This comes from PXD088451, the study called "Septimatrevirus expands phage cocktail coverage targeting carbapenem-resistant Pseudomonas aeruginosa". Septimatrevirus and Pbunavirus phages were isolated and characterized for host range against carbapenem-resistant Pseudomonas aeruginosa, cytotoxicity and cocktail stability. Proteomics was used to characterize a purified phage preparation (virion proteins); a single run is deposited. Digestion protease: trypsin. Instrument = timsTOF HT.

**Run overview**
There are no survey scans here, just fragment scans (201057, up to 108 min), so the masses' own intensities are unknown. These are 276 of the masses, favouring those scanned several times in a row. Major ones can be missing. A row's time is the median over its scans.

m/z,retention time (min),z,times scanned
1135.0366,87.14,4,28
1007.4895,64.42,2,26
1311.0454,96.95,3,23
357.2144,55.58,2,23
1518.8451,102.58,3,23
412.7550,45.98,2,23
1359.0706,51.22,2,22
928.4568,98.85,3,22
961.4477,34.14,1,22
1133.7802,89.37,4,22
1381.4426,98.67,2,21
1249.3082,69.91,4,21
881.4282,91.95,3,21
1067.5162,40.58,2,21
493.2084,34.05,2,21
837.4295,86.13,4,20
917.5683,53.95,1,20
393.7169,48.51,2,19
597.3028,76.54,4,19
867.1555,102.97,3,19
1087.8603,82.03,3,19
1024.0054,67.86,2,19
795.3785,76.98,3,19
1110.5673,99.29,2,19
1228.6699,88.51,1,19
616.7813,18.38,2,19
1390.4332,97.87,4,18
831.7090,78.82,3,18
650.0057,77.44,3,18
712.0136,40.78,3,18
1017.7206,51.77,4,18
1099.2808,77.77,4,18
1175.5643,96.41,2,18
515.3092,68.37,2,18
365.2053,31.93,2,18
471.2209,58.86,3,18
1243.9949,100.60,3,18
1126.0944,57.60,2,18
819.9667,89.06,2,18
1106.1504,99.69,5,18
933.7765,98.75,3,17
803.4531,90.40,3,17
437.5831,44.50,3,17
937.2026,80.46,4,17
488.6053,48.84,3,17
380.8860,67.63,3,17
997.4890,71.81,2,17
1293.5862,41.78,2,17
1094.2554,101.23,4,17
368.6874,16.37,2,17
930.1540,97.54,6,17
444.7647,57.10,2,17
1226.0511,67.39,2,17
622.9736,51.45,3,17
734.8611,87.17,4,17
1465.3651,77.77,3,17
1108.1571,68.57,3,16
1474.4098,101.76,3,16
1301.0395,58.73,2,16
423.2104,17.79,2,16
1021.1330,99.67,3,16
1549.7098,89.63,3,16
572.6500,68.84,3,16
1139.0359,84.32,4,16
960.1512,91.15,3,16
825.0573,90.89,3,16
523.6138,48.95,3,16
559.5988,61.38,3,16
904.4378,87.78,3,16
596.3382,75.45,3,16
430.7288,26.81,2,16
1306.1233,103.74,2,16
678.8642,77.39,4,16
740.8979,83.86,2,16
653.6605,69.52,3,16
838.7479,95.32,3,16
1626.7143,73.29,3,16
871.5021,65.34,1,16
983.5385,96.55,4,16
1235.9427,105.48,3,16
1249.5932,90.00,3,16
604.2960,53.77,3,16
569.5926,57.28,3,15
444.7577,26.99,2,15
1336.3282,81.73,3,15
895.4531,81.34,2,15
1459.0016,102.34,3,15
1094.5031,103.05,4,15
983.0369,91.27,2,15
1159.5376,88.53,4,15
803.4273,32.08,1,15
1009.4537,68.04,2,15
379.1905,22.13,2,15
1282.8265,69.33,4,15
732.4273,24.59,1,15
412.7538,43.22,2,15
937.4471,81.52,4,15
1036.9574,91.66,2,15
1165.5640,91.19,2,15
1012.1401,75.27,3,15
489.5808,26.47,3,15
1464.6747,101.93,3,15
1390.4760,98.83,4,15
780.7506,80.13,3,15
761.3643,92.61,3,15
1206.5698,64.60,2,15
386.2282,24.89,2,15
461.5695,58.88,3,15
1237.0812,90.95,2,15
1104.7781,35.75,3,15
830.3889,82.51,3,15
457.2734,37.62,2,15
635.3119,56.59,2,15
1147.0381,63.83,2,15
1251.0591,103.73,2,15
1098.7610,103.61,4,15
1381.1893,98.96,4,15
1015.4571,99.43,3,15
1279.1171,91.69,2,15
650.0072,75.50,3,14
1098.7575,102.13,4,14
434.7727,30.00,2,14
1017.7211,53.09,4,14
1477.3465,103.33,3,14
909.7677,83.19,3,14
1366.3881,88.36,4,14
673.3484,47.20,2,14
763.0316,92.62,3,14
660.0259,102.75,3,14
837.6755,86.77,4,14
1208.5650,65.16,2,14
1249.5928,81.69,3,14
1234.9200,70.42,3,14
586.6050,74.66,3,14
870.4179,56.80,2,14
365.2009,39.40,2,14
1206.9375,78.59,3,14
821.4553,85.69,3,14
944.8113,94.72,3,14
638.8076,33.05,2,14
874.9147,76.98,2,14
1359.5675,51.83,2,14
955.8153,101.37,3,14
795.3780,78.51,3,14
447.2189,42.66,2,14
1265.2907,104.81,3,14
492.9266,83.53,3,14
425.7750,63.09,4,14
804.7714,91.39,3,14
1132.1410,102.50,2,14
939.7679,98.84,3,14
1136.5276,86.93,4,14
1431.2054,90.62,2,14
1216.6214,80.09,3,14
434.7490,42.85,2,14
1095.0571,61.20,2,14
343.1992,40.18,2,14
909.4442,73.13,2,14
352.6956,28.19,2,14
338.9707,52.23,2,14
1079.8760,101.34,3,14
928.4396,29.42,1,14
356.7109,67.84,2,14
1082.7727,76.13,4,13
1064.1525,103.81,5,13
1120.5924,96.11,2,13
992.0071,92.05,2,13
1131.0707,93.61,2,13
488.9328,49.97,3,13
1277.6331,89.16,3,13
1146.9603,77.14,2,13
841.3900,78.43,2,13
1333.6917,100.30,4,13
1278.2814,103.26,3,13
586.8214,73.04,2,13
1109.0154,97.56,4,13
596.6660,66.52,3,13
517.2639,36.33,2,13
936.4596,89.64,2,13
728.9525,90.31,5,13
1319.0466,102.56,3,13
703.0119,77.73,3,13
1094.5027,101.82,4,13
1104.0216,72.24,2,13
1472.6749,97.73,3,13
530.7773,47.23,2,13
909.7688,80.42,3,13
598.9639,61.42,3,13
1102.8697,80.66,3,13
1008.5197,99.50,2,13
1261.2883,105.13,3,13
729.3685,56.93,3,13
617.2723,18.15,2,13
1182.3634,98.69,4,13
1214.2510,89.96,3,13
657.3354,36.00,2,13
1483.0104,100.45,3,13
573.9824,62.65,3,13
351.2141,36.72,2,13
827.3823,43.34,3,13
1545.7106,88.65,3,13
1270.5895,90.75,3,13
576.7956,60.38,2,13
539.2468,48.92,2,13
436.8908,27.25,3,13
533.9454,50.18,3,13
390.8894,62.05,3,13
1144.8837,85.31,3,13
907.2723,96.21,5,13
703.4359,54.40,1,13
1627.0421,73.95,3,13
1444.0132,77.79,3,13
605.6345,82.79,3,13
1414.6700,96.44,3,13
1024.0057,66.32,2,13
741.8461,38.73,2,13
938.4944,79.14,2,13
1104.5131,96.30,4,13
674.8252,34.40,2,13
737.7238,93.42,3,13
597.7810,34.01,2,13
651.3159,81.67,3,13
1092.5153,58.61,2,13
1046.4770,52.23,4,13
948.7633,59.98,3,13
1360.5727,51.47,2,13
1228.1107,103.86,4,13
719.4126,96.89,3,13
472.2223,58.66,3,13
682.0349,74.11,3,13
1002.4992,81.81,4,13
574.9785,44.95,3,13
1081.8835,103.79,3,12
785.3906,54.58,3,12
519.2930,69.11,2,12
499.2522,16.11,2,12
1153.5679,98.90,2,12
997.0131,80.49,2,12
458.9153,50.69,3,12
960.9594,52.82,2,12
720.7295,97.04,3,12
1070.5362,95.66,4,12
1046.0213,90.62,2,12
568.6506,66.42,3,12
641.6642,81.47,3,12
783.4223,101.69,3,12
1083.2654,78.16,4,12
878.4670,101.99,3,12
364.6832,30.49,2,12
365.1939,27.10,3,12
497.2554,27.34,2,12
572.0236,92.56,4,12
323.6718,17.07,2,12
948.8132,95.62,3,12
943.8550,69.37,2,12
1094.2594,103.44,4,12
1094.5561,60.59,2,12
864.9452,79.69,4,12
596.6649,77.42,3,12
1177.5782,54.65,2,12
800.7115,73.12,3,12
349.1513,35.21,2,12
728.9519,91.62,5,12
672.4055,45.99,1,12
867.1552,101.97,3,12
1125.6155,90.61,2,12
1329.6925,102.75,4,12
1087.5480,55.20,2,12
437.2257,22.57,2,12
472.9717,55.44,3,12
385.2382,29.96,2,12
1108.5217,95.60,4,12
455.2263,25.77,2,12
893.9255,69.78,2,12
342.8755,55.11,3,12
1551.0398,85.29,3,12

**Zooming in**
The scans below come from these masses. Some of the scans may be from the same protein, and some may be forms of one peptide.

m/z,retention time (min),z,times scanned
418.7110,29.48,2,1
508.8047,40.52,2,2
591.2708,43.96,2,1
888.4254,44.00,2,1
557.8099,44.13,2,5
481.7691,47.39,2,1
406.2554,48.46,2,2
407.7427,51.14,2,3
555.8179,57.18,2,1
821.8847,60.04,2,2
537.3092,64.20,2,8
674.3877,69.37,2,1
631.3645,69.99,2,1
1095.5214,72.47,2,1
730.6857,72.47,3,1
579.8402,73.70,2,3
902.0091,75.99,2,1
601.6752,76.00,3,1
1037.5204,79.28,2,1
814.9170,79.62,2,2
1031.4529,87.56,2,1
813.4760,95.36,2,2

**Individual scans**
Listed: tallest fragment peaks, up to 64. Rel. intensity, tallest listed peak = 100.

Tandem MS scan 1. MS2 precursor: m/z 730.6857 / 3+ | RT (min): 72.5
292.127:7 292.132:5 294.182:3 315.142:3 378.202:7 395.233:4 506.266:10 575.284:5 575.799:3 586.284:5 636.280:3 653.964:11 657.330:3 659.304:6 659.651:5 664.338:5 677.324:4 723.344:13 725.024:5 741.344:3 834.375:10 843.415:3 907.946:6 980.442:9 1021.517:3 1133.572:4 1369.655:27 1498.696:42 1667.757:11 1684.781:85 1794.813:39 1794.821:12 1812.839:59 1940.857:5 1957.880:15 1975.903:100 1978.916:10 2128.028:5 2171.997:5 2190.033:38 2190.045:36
Matches:
1. TLYQWEGYQAQVHEYFK	0.99
Explained peaks: {"int(YQ)": 292.132, "y2": 294.182, "b3": 378.202, "b4": 506.266, "y9++": 575.284, "y4": 586.284, "y15+++": 659.304, "y5": 723.344, "y12-NH3++": 741.344, "y13-NH3++": 834.375, "y8": 1021.517, "y11": 1369.655, "y12": 1498.696, "y13-NH3": 1667.757, "y13": 1684.781, "y14-H2O": 1794.821, "y14": 1812.839, "y15-H2O": 1957.880, "y15": 1975.903, "precursor": 2190.033}

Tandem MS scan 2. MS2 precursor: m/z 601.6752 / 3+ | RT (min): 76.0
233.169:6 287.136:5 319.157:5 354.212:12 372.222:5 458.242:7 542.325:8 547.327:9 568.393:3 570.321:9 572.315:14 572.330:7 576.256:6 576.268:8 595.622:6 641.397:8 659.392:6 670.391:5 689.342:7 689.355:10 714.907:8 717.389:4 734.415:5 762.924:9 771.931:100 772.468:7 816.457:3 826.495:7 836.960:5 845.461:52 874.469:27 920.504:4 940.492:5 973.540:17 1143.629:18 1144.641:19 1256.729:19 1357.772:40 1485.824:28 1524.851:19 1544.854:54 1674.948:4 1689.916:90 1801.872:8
Matches:
1. LFGGATLGLVK[Carbamidomethyl]LEQDGK	0.90
Explained peaks: {"a2": 233.169, "int(GGAT)": 287.136, "y3": 319.157, "y10++": 572.315, "y5": 576.268, "b13-NH3++": 670.391, "y6": 689.342, "y13++": 714.907, "b8": 717.389, "b14-NH3++": 734.415, "y15-H2O++": 762.924, "y15++": 771.931, "y16-NH3++": 836.960, "y16++": 845.461, "y7": 874.469, "y8": 973.540, "y10": 1143.629, "y10 M+1": 1144.641, "y11": 1256.729, "y12": 1357.772, "y14": 1485.824, "y15-H2O": 1524.851, "y16": 1689.916}

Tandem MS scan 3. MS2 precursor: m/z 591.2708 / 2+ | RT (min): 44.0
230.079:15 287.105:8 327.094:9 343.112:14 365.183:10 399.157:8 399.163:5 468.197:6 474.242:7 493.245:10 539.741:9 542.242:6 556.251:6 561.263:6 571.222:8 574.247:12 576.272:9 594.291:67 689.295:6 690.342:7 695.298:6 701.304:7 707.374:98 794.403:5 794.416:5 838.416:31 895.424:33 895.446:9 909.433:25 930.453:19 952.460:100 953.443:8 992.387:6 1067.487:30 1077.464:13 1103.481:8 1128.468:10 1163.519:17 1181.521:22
Matches:
1. NDGGMLTQMSK	0.99
Explained peaks: {"b2": 230.079, "b4-NH3": 327.094, "y3": 365.183, "int(MLTQ)": 474.242, "y4": 493.245, "b6-NH3": 571.222, "y5-H2O": 576.272, "y5": 594.291, "b7": 689.295, "y6-NH3": 690.342, "y6": 707.374, "y7": 838.416, "y8": 895.446, "y9": 952.460, "y10": 1067.487}

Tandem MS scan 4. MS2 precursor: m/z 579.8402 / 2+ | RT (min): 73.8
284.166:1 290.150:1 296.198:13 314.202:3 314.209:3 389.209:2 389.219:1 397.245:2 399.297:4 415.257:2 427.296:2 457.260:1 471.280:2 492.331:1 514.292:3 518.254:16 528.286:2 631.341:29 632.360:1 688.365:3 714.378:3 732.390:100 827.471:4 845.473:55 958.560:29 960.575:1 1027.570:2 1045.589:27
Matches:
1. ISLITLEVDR	0.99
Explained peaks: {"y2": 290.150, "b3-H2O": 296.198, "b3": 314.209, "y3": 389.209, "a4": 399.297, "int(SLIT)": 415.257, "b4": 427.296, "y9-H2O++": 514.292, "y4": 518.254, "y5": 631.341, "y6-H2O": 714.378, "y6": 732.390, "y7-H2O": 827.471, "y7": 845.473, "y8": 958.560, "y9-H2O": 1027.570, "y9": 1045.589}

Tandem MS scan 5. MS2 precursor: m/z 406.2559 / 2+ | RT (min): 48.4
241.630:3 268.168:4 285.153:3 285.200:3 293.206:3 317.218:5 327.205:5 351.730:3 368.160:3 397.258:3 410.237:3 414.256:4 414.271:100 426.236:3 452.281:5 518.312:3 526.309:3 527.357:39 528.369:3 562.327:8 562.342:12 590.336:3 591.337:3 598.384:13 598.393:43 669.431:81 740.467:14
Matches:
1. AAAALPGLK	0.99
Explained peaks: {"int(LPG)": 268.168, "b4": 285.153, "y3": 317.218, "int(AAAL)": 327.205, "y4": 414.271, "y5": 527.357, "y6": 598.393, "y7": 669.431, "y8": 740.467}

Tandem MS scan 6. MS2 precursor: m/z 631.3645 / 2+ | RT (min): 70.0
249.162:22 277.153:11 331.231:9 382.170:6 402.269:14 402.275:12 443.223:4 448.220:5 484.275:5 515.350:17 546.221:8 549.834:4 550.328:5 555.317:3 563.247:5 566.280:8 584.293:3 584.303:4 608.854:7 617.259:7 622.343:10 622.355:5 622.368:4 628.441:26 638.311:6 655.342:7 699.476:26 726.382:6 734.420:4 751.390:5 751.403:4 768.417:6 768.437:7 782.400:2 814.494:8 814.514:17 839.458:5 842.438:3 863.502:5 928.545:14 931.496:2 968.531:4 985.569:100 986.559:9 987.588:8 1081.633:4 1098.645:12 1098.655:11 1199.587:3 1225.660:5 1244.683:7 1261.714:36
Matches:
1. YLGNDALIAIAK	0.99
Explained peaks: {"a2": 249.162, "b2": 277.153, "y3": 331.231, "y4": 402.269, "b4": 448.220, "y10-H2O++": 484.275, "y5": 515.350, "b5-NH3": 546.221, "y11++": 549.834, "b5": 563.247, "b6-NH3": 617.259, "precursor-H2O++": 622.355, "y6": 628.441, "y7": 699.476, "y8": 814.494, "b8-H2O": 842.438, "y9": 928.545, "b9": 931.496, "y10-NH3": 968.531, "y10": 985.569, "y11-NH3": 1081.633, "y11": 1098.655, "precursor": 1261.714}

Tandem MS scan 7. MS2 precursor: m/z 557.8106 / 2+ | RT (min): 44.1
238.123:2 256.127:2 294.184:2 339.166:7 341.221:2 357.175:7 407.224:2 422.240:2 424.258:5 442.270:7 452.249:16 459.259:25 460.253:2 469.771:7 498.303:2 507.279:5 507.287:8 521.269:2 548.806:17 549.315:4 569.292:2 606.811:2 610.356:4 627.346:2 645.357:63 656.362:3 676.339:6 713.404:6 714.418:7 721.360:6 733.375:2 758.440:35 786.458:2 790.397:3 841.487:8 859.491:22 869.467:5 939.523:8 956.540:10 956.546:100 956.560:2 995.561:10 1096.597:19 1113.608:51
Matches:
1. TGPTLSVPAGSK	0.99
Explained peaks: {"b3-H2O": 238.123, "b3": 256.127, "b4-H2O": 339.166, "b4": 357.175, "b5-H2O": 452.249, "y5": 459.259, "y10-H2O++": 469.771, "y11++": 507.287, "precursor-H2O++": 548.806, "y7-H2O": 627.346, "y7": 645.357, "b7": 656.362, "y8": 758.440, "y9-H2O": 841.487, "y9": 859.491, "y10-NH3": 939.523, "y10": 956.540, "y11-H2O": 995.561}

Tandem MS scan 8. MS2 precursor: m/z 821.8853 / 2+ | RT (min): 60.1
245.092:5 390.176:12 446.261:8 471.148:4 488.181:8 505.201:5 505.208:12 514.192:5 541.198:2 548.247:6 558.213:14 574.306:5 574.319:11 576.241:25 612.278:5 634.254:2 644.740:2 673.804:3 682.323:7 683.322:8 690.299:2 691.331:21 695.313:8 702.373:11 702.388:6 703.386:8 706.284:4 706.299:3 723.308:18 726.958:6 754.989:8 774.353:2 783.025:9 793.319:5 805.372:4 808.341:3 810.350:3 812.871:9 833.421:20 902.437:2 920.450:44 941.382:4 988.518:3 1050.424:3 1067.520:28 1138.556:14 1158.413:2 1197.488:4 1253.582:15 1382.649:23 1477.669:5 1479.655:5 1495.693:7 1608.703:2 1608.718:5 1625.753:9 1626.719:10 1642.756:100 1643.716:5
Matches:
1. FNQDAFSMQQADLK	0.99
Explained peaks: {"b2-NH3": 245.092, "b3": 390.176, "y4": 446.261, "b4-NH3": 488.181, "b4": 505.201, "a5": 548.247, "y5": 574.319, "b5": 576.241, "y12-H2O++": 682.323, "y12++": 691.331, "a6": 695.313, "y6": 702.373, "b6-NH3": 706.284, "b6": 723.308, "b7-NH3": 793.319, "b7": 810.350, "precursor-H2O++": 812.871, "y7": 833.421, "y8-H2O": 902.437, "y8": 920.450, "b8": 941.382, "y9": 1067.520, "y10": 1138.556, "b10": 1197.488, "y11": 1253.582, "y13-H2O": 1477.669, "y13": 1495.693, "precursor": 1642.756}

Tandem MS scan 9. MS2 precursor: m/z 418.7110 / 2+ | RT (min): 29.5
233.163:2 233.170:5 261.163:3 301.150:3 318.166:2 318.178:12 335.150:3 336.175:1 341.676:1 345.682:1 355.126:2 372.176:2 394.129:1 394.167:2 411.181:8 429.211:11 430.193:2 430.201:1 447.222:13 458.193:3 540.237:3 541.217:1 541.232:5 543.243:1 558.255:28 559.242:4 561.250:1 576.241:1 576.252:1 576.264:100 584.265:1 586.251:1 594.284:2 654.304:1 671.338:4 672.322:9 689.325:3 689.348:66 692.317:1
Matches:
1. FLEENGK	0.99
Explained peaks: {"a2": 233.163, "b2": 261.163, "y3-NH3": 301.150, "y3": 318.178, "y6-H2O++": 336.175, "int(LEE)": 372.176, "y4-H2O": 429.211, "y4-NH3": 430.193, "y4": 447.222, "y5-H2O": 558.255, "y5-NH3": 559.242, "y5": 576.264, "y6-H2O": 671.338, "y6-NH3": 672.322, "y6": 689.348}

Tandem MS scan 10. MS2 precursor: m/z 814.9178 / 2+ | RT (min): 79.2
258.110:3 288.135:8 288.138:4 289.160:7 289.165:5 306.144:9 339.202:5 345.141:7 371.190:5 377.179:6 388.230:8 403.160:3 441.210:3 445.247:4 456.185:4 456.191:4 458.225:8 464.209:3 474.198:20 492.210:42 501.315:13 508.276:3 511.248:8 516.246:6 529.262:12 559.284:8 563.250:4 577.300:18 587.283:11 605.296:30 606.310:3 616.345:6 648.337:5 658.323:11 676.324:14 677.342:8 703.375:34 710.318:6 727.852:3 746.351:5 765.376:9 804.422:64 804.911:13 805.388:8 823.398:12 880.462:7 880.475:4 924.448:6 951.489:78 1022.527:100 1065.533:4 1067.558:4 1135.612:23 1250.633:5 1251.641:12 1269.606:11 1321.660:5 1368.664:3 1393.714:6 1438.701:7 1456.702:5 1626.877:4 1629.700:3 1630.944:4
Matches:
1. FSAADIAFTSDLVNR picked at isotope +2	0.99
Explained peaks: {"int(AAD)": 258.110, "b3-H2O": 288.135, "y2": 289.160, "b3": 306.144, "int(SAAD)": 345.141, "int(AADI)": 371.190, "b4": 377.179, "y3": 388.230, "b5-H2O": 474.198, "b5": 492.210, "y4": 501.315, "a6": 577.300, "b6-H2O": 587.283, "b6": 605.296, "y5": 616.345, "a7": 648.337, "b7-H2O": 658.323, "b7": 676.324, "y6": 703.375, "y7": 804.422, "precursor-H2O++": 804.911, "precursor-NH3++": 805.388, "b8": 823.398, "b9": 924.448, "y8": 951.489, "y9": 1022.527, "y10": 1135.612, "y11": 1250.633, "y11 M+1": 1251.641, "y12": 1321.660}

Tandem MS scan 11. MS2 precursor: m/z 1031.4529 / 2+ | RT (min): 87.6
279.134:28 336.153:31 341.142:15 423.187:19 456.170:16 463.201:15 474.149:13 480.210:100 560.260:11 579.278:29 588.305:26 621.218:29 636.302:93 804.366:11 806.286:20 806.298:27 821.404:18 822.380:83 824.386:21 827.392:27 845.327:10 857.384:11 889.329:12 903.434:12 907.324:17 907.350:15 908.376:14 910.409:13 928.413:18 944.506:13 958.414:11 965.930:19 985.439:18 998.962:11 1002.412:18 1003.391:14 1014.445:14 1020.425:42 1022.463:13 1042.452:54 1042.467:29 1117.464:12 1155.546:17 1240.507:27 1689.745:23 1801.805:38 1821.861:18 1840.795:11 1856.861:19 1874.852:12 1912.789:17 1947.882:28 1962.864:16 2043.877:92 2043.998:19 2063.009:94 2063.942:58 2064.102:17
Matches:
1. NDEDFGQTLGYWGVGSGPY	0.99
Explained peaks: {"y2": 279.134, "y3": 336.153, "y4": 423.187, "b4": 474.149, "y5": 480.210, "y6": 579.278, "b5": 621.218, "y7": 636.302, "y8-H2O": 804.366, "b7": 806.298, "y8": 822.380, "b8-H2O": 889.329, "b8": 907.350, "y9": 985.439, "b9-H2O": 1002.412, "b9-NH3": 1003.391, "b9": 1020.425, "y10": 1042.467, "y11": 1155.546, "b11": 1240.507}

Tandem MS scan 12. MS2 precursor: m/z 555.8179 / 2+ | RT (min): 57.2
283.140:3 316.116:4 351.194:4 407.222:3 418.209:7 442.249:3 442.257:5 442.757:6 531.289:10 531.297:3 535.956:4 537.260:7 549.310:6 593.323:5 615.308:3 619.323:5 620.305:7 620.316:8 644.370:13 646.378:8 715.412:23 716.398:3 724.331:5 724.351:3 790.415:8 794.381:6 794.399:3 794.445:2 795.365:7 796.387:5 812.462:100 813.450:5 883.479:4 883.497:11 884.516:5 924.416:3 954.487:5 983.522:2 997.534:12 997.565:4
Matches:
1. LNAPALLNER	0.99
Explained peaks: {"int(NAP)": 283.140, "y3": 418.209, "y8++": 442.257, "y4": 531.289, "y5": 644.370, "y6": 715.412, "y7-H2O": 794.445, "y7": 812.462, "y8": 883.497, "y9": 997.534}

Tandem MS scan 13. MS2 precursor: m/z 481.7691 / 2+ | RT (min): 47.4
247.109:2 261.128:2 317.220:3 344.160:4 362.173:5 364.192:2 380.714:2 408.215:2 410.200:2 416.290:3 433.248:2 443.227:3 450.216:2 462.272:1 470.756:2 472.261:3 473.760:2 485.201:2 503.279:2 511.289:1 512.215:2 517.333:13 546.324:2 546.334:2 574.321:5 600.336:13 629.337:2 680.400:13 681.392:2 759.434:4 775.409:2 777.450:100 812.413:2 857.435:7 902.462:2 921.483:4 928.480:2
Matches:
1. ANPYTVLGK	0.99
Explained peaks: {"y3": 317.220, "int(PYT-H2O)": 344.160, "int(PYT)": 362.173, "y7-NH3++": 380.714, "y4": 416.290, "y5": 517.333, "y6": 680.400, "y7-H2O": 759.434, "y7": 777.450}

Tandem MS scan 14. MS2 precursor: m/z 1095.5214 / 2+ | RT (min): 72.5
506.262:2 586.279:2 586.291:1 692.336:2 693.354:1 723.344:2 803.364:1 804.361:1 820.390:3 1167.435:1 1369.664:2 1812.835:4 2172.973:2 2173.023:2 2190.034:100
The same neutral mass as scan 1, in a different charge state and at about the same time. Recurring here: scan 1's b4, y4, y5, y11 and y14.
Matches:
1. TLYQWEGYQAQVHEYFK	0.90
Explained peaks: {"b4": 506.262, "y4": 586.291, "b5": 692.336, "y5": 723.344, "b6-H2O": 803.364, "b6-NH3": 804.361, "y11": 1369.664, "y14": 1812.835, "precursor": 2190.034}

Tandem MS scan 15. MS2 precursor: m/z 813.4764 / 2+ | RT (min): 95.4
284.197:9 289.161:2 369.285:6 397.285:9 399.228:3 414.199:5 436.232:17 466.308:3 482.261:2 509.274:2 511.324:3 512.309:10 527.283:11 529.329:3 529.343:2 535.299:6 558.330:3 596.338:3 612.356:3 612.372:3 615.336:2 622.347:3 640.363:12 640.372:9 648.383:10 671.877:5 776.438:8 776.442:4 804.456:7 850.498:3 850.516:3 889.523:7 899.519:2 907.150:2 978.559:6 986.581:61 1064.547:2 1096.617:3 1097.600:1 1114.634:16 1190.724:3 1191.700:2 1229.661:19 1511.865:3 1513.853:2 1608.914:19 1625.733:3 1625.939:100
Matches:
1. LGLIDQPLQLVFNR	0.99
Explained peaks: {"b3": 284.197, "y2": 289.161, "a4": 369.285, "b4": 397.285, "y3": 436.232, "b5": 512.309, "y4": 535.299, "a6": 612.372, "y10++": 615.336, "b6-H2O": 622.347, "b6": 640.363, "y5": 648.383, "y11++": 671.877, "y6": 776.442, "precursor-H2O++": 804.456, "b8": 850.498, "y7": 889.523, "b9": 978.559, "y8": 986.581, "y9-NH3": 1097.600, "y9": 1114.634, "b11": 1190.724, "y10": 1229.661, "precursor": 1625.939}

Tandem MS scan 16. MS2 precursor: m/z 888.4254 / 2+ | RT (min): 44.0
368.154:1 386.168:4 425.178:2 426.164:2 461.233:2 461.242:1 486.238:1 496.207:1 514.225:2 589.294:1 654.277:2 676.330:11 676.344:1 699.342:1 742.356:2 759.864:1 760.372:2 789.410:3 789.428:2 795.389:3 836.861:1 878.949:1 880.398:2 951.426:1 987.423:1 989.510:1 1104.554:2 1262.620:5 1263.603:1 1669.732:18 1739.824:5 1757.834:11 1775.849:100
Matches:
1. EGAQGAGTDSLLSQENAK	0.99
Explained peaks: {"b4-H2O": 368.154, "b4": 386.168, "b5-H2O": 425.178, "b5-NH3": 426.164, "y4": 461.233, "b6-H2O": 496.207, "b6": 514.225, "y5": 589.294, "b8-H2O": 654.277, "y6": 676.330, "y15++": 759.864, "y15++ M+1": 760.372, "y7": 789.410, "y16++": 795.389, "b11": 987.423, "y9": 989.510, "y10": 1104.554, "y12": 1262.620, "precursor": 1775.849}

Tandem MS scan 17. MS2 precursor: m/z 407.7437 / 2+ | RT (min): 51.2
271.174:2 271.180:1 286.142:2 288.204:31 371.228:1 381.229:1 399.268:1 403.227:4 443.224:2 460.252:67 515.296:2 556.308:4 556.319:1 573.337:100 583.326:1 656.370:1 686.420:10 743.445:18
Matches:
1. LQLGDIR	0.80
Explained peaks: {"y2-NH3": 271.174, "int(LGD)": 286.142, "y2": 288.204, "y3": 403.227, "y4-NH3": 443.224, "y4": 460.252, "y5-NH3": 556.308, "y5": 573.337}

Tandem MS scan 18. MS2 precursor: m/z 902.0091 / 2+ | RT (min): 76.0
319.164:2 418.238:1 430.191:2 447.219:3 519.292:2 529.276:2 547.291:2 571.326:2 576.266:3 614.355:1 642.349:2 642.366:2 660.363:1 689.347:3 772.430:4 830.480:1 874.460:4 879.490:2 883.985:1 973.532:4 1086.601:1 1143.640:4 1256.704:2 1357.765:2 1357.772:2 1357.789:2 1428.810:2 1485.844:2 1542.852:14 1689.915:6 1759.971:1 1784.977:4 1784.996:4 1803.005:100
The same neutral mass as scan 2, in a different charge state and at about the same time. Shared peaks include scan 2's y6, y7, y8, y10, y11, y12, y14 and y16.
Matches:
1. LFGGATLGLVK[Carbamidomethyl]LEQDGK	0.90
Explained peaks: {"y3": 319.164, "y4-NH3": 430.191, "y4": 447.219, "a6": 519.292, "b6-H2O": 529.276, "b6": 547.291, "y5": 576.266, "b7-H2O": 642.366, "b7": 660.363, "y6": 689.347, "b9": 830.480, "y7": 874.460, "y8": 973.532, "y9": 1086.601, "y10": 1143.640, "y11": 1256.704, "y12": 1357.772, "y13": 1428.810, "y14": 1485.844, "y15": 1542.852, "y16": 1689.915, "precursor": 1803.005}

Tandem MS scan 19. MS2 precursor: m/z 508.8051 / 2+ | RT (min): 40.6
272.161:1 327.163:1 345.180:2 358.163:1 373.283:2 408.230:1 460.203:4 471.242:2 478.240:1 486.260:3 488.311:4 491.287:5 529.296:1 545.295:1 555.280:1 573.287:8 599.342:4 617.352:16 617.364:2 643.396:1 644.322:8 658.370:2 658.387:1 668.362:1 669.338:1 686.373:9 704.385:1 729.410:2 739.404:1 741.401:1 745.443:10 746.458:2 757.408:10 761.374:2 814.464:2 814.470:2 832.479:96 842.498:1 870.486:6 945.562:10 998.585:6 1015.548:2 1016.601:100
Matches:
1. AISKEDLLK	0.99
Explained peaks: {"b3": 272.161, "int(SKE)": 345.180, "int(EDL)": 358.163, "y3": 373.283, "y7-NH3++": 408.230, "int(SKED)": 460.203, "int(EDLL)": 471.242, "int(KEDL)": 486.260, "y4": 488.311, "b5": 529.296, "y5-H2O": 599.342, "y5": 617.352, "b6": 644.322, "a7": 729.410, "b7-H2O": 739.404, "y6": 745.443, "b7": 757.408, "y7-H2O": 814.464, "y7": 832.479, "a8": 842.498, "b8": 870.486, "y8": 945.562, "precursor": 1016.601}

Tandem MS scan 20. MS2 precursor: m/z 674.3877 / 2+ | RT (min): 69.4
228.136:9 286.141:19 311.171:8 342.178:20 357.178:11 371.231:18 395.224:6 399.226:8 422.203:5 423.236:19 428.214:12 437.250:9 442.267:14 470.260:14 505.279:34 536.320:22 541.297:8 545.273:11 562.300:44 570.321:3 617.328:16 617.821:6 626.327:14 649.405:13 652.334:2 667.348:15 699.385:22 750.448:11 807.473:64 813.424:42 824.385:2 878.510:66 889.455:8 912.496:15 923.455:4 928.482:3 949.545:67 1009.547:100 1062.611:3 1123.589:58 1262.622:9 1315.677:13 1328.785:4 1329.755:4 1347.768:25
Matches:
1. LGDIAAGTLVVYR	0.99
Explained peaks: {"b3": 286.141, "int(GDIA)": 357.178, "a4": 371.231, "b4": 399.226, "y3": 437.250, "a5": 442.267, "b5": 470.260, "y4": 536.320, "b6": 541.297, "y5": 649.405, "y6": 750.448, "y7": 807.473, "y8": 878.510, "y9": 949.545, "precursor": 1347.768}

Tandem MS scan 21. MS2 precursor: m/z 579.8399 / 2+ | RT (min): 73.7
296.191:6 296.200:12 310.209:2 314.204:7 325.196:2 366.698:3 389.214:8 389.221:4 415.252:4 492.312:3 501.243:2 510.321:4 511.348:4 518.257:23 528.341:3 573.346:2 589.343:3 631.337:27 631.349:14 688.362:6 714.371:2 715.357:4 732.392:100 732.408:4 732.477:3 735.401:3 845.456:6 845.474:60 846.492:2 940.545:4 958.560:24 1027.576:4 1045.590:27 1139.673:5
Same precursor as scan 4 and at about the same time. The peaks in common include scan 4's b3, y3, y4, y5, y6, y7, y8 and y9.
Matches:
1. ISLITLEVDR	0.99
Explained peaks: {"b3-H2O": 296.200, "b3": 314.204, "y6++": 366.698, "y3": 389.214, "y4": 518.257, "b5": 528.341, "y5": 631.337, "y6-H2O": 714.371, "y6-NH3": 715.357, "y6": 732.392, "y7": 845.474, "y8-H2O": 940.545, "y8": 958.560, "y9-H2O": 1027.576, "y9": 1045.590}

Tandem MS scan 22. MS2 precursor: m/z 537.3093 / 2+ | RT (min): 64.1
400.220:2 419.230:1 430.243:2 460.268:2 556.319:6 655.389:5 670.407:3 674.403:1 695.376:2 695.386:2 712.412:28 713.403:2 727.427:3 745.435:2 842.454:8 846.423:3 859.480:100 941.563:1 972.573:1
Matches:
1. TIFGVRPLGN	0.99
Explained peaks: {"y4": 400.220, "b4": 419.230, "y8++": 430.243, "int(FGVR)": 460.268, "y5": 556.319, "y6": 655.389, "b6": 674.403, "y7-NH3": 695.386, "y7": 712.412, "y8-NH3": 842.454, "y8": 859.480, "b9": 941.563, "y9": 972.573}

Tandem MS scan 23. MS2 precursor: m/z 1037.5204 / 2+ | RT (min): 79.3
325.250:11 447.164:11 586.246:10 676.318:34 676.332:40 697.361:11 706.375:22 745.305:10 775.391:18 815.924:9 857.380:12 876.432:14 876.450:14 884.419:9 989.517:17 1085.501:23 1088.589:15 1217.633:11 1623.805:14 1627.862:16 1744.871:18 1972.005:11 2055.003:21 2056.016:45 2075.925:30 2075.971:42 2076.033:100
Matches:
1. ETESPAELEVLTVTAEAER	0.90
Explained peaks: {"b4": 447.164, "y6": 676.332, "y7": 775.391, "b8": 857.380, "y8": 876.450, "y9": 989.517, "b10": 1085.501, "y10": 1088.589, "y11": 1217.633, "y15": 1627.862}

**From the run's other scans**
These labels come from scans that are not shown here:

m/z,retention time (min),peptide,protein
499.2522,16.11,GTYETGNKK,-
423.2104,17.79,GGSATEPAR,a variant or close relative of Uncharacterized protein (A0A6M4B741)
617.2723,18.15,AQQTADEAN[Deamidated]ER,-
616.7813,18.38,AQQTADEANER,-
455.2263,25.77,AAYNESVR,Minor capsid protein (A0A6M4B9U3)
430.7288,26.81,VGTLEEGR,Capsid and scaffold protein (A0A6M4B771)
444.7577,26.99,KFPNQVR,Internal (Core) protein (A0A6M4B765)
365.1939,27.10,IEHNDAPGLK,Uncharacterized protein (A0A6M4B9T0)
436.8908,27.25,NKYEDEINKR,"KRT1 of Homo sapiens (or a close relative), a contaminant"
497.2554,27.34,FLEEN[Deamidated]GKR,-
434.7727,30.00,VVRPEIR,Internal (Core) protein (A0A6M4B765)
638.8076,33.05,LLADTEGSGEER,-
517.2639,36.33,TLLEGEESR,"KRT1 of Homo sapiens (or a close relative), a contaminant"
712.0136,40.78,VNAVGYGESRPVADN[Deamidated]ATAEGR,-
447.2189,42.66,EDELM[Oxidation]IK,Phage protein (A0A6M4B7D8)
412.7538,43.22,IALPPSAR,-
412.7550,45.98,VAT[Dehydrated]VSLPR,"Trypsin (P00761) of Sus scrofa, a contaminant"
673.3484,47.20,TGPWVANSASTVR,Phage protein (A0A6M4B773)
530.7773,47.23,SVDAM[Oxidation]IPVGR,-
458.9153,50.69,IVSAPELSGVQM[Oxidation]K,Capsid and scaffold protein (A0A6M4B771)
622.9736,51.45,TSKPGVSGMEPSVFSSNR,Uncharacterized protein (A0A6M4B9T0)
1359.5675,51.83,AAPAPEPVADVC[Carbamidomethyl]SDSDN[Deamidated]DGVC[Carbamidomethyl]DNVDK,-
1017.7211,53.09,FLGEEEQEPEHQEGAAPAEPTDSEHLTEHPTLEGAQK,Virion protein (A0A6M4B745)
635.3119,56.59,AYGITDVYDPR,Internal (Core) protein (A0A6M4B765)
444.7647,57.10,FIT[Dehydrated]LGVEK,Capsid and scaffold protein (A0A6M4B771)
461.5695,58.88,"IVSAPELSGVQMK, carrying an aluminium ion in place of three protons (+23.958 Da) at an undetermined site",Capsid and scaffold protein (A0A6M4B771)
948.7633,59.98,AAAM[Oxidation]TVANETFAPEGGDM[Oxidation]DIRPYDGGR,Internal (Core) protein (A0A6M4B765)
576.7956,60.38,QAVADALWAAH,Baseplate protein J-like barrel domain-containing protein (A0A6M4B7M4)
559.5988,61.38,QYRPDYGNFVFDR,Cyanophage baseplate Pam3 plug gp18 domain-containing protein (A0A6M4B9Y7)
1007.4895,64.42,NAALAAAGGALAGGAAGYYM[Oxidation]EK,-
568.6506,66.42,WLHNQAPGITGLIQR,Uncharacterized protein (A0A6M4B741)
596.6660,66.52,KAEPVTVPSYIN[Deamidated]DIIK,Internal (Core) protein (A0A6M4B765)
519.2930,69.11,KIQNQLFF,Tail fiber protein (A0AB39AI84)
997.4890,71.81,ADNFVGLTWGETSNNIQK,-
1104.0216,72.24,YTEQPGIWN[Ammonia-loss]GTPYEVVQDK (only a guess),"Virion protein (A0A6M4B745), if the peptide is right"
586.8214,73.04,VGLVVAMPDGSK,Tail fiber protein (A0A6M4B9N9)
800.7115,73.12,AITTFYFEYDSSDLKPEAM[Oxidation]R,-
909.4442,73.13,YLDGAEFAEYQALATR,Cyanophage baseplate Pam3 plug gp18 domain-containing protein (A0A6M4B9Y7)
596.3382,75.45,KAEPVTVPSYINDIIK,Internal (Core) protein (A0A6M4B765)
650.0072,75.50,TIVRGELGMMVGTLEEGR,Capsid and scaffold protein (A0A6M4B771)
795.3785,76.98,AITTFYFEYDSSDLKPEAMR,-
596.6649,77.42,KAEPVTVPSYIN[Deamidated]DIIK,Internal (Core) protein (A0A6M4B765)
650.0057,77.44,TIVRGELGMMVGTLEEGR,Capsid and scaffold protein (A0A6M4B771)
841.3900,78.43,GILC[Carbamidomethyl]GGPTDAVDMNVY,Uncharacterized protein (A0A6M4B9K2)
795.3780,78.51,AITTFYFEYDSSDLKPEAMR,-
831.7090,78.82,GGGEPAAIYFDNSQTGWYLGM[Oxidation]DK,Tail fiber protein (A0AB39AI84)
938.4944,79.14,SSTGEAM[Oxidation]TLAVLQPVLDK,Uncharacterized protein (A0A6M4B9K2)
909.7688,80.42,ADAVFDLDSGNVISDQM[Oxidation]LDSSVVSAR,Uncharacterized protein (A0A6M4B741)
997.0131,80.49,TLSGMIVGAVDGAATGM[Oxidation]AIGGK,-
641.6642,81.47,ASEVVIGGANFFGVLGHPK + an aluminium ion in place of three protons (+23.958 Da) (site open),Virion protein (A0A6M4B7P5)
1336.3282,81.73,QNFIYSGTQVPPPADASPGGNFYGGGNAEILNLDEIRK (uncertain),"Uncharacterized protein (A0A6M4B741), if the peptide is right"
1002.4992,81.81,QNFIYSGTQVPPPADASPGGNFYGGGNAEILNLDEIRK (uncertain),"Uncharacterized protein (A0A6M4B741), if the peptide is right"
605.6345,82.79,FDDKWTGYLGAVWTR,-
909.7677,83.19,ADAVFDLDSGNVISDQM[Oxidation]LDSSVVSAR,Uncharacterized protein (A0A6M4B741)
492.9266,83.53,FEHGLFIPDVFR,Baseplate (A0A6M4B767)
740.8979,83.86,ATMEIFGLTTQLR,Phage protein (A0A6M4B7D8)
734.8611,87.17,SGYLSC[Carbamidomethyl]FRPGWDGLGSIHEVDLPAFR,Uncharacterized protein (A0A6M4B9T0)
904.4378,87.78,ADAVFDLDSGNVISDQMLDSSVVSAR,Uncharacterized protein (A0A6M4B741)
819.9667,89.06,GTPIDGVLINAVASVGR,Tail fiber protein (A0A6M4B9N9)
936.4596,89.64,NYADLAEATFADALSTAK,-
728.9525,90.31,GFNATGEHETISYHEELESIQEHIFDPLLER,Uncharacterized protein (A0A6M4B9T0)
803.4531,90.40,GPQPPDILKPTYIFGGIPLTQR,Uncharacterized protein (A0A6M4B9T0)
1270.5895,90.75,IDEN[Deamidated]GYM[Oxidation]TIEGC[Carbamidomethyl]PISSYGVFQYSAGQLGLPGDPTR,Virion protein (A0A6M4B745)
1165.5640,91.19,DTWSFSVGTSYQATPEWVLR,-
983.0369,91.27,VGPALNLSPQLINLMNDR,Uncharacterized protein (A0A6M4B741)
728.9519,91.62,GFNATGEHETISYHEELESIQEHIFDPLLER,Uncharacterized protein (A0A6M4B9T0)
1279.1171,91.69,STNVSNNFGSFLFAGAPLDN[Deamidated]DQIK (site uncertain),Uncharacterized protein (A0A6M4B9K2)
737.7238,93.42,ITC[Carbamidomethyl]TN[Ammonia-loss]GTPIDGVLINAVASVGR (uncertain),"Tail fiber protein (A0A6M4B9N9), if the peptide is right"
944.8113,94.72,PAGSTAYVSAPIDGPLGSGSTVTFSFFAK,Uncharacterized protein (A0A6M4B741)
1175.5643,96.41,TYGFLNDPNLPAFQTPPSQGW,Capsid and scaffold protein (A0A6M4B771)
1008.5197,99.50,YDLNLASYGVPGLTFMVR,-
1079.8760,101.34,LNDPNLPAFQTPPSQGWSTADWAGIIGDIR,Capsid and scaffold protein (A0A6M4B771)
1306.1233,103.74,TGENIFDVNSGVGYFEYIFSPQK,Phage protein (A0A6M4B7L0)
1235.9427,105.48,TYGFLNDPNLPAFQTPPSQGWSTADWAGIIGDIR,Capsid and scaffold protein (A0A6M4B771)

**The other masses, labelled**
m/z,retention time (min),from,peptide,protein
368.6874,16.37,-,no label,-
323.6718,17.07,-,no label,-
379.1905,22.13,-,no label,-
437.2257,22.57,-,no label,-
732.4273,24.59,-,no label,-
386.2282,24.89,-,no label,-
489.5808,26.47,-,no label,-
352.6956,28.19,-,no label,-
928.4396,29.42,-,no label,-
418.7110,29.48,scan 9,FLEENGK,-
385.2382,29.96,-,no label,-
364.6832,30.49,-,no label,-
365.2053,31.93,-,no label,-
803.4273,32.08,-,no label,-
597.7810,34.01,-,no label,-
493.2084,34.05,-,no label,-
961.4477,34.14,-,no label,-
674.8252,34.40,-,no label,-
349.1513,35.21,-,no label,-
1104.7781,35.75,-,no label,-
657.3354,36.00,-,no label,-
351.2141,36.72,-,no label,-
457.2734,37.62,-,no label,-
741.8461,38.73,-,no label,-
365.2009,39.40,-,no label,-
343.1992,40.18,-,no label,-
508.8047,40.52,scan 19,AISKEDLLK,-
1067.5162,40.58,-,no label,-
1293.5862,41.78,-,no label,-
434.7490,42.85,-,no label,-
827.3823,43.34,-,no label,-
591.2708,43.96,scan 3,NDGGMLTQMSK,-
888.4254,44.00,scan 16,EGAQGAGTDSLLSQENAK,-
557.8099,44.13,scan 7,TGPTLSVPAGSK,-
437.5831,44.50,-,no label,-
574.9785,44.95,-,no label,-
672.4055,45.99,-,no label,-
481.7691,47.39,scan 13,ANPYTVLGK,-
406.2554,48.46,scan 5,AAAALPGLK,-
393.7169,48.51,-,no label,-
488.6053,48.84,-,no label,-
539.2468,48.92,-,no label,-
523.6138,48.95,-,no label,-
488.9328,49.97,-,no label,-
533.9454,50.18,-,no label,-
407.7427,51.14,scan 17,LQLGDIR (uncertain),-
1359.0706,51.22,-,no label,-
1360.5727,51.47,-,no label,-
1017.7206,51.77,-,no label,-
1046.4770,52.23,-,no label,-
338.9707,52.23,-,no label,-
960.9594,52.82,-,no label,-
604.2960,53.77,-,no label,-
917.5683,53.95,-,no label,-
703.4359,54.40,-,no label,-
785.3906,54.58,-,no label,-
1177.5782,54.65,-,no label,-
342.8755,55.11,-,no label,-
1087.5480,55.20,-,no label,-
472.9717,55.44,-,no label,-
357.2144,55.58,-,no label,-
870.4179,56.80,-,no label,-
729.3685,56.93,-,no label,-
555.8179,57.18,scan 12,LNAPALLNER,-
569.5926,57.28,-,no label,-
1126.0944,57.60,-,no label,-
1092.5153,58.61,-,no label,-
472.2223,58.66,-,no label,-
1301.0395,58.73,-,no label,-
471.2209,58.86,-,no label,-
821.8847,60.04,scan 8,FNQDAFSMQQADLK,-
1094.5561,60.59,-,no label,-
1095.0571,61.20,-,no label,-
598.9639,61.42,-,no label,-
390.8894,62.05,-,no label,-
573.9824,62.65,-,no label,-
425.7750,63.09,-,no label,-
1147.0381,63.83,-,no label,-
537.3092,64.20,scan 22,TIFGVRPLGN,-
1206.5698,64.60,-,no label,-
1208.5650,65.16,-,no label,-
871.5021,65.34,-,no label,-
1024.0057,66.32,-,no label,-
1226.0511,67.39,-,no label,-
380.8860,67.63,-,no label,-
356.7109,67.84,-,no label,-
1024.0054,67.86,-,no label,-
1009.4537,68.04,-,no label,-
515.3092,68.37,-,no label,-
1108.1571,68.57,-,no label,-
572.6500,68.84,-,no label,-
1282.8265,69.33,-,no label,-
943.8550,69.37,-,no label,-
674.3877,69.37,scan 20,LGDIAAGTLVVYR,-
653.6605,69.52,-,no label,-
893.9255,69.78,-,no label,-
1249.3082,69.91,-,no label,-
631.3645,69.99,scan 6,YLGNDALIAIAK,-
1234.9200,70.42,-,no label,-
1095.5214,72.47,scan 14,TLYQWEGYQAQVHEYFK,-
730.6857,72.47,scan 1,TLYQWEGYQAQVHEYFK,-
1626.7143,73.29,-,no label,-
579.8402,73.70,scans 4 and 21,ISLITLEVDR,-
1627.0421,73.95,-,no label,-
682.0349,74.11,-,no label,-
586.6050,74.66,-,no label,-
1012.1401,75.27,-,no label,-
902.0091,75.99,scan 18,LFGGATLGLVK[Carbamidomethyl]LEQDGK,-
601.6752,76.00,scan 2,LFGGATLGLVK[Carbamidomethyl]LEQDGK,-
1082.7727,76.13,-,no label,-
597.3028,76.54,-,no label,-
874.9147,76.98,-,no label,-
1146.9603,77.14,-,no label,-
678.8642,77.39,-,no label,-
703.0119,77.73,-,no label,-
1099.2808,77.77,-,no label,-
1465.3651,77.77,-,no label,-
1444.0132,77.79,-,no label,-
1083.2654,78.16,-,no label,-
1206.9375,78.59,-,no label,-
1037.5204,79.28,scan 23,ETESPAELEVLTVTAEAER,-
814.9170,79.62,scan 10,FSAADIAFTSDLVNR picked at isotope +2,-
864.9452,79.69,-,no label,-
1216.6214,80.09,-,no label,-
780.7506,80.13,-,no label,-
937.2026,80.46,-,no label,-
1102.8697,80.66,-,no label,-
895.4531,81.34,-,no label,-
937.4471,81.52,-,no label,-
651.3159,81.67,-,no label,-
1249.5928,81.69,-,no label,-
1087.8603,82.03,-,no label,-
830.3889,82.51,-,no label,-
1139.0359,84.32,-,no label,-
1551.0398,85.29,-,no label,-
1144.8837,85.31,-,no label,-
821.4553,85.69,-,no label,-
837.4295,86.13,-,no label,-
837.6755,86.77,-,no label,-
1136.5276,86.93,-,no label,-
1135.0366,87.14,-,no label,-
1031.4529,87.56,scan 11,NDEDFGQTLGYWGVGSGPY,-
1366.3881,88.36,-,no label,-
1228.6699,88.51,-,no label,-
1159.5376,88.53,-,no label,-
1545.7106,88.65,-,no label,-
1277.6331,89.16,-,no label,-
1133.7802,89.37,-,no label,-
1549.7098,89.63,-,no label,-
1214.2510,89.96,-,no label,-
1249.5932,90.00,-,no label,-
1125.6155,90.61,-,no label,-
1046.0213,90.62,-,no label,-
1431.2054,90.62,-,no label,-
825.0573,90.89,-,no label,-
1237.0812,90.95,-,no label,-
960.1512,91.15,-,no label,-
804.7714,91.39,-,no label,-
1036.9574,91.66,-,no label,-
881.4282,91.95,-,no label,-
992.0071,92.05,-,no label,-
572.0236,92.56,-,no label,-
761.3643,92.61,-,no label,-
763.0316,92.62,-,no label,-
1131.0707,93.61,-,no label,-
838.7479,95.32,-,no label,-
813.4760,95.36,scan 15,LGLIDQPLQLVFNR,-
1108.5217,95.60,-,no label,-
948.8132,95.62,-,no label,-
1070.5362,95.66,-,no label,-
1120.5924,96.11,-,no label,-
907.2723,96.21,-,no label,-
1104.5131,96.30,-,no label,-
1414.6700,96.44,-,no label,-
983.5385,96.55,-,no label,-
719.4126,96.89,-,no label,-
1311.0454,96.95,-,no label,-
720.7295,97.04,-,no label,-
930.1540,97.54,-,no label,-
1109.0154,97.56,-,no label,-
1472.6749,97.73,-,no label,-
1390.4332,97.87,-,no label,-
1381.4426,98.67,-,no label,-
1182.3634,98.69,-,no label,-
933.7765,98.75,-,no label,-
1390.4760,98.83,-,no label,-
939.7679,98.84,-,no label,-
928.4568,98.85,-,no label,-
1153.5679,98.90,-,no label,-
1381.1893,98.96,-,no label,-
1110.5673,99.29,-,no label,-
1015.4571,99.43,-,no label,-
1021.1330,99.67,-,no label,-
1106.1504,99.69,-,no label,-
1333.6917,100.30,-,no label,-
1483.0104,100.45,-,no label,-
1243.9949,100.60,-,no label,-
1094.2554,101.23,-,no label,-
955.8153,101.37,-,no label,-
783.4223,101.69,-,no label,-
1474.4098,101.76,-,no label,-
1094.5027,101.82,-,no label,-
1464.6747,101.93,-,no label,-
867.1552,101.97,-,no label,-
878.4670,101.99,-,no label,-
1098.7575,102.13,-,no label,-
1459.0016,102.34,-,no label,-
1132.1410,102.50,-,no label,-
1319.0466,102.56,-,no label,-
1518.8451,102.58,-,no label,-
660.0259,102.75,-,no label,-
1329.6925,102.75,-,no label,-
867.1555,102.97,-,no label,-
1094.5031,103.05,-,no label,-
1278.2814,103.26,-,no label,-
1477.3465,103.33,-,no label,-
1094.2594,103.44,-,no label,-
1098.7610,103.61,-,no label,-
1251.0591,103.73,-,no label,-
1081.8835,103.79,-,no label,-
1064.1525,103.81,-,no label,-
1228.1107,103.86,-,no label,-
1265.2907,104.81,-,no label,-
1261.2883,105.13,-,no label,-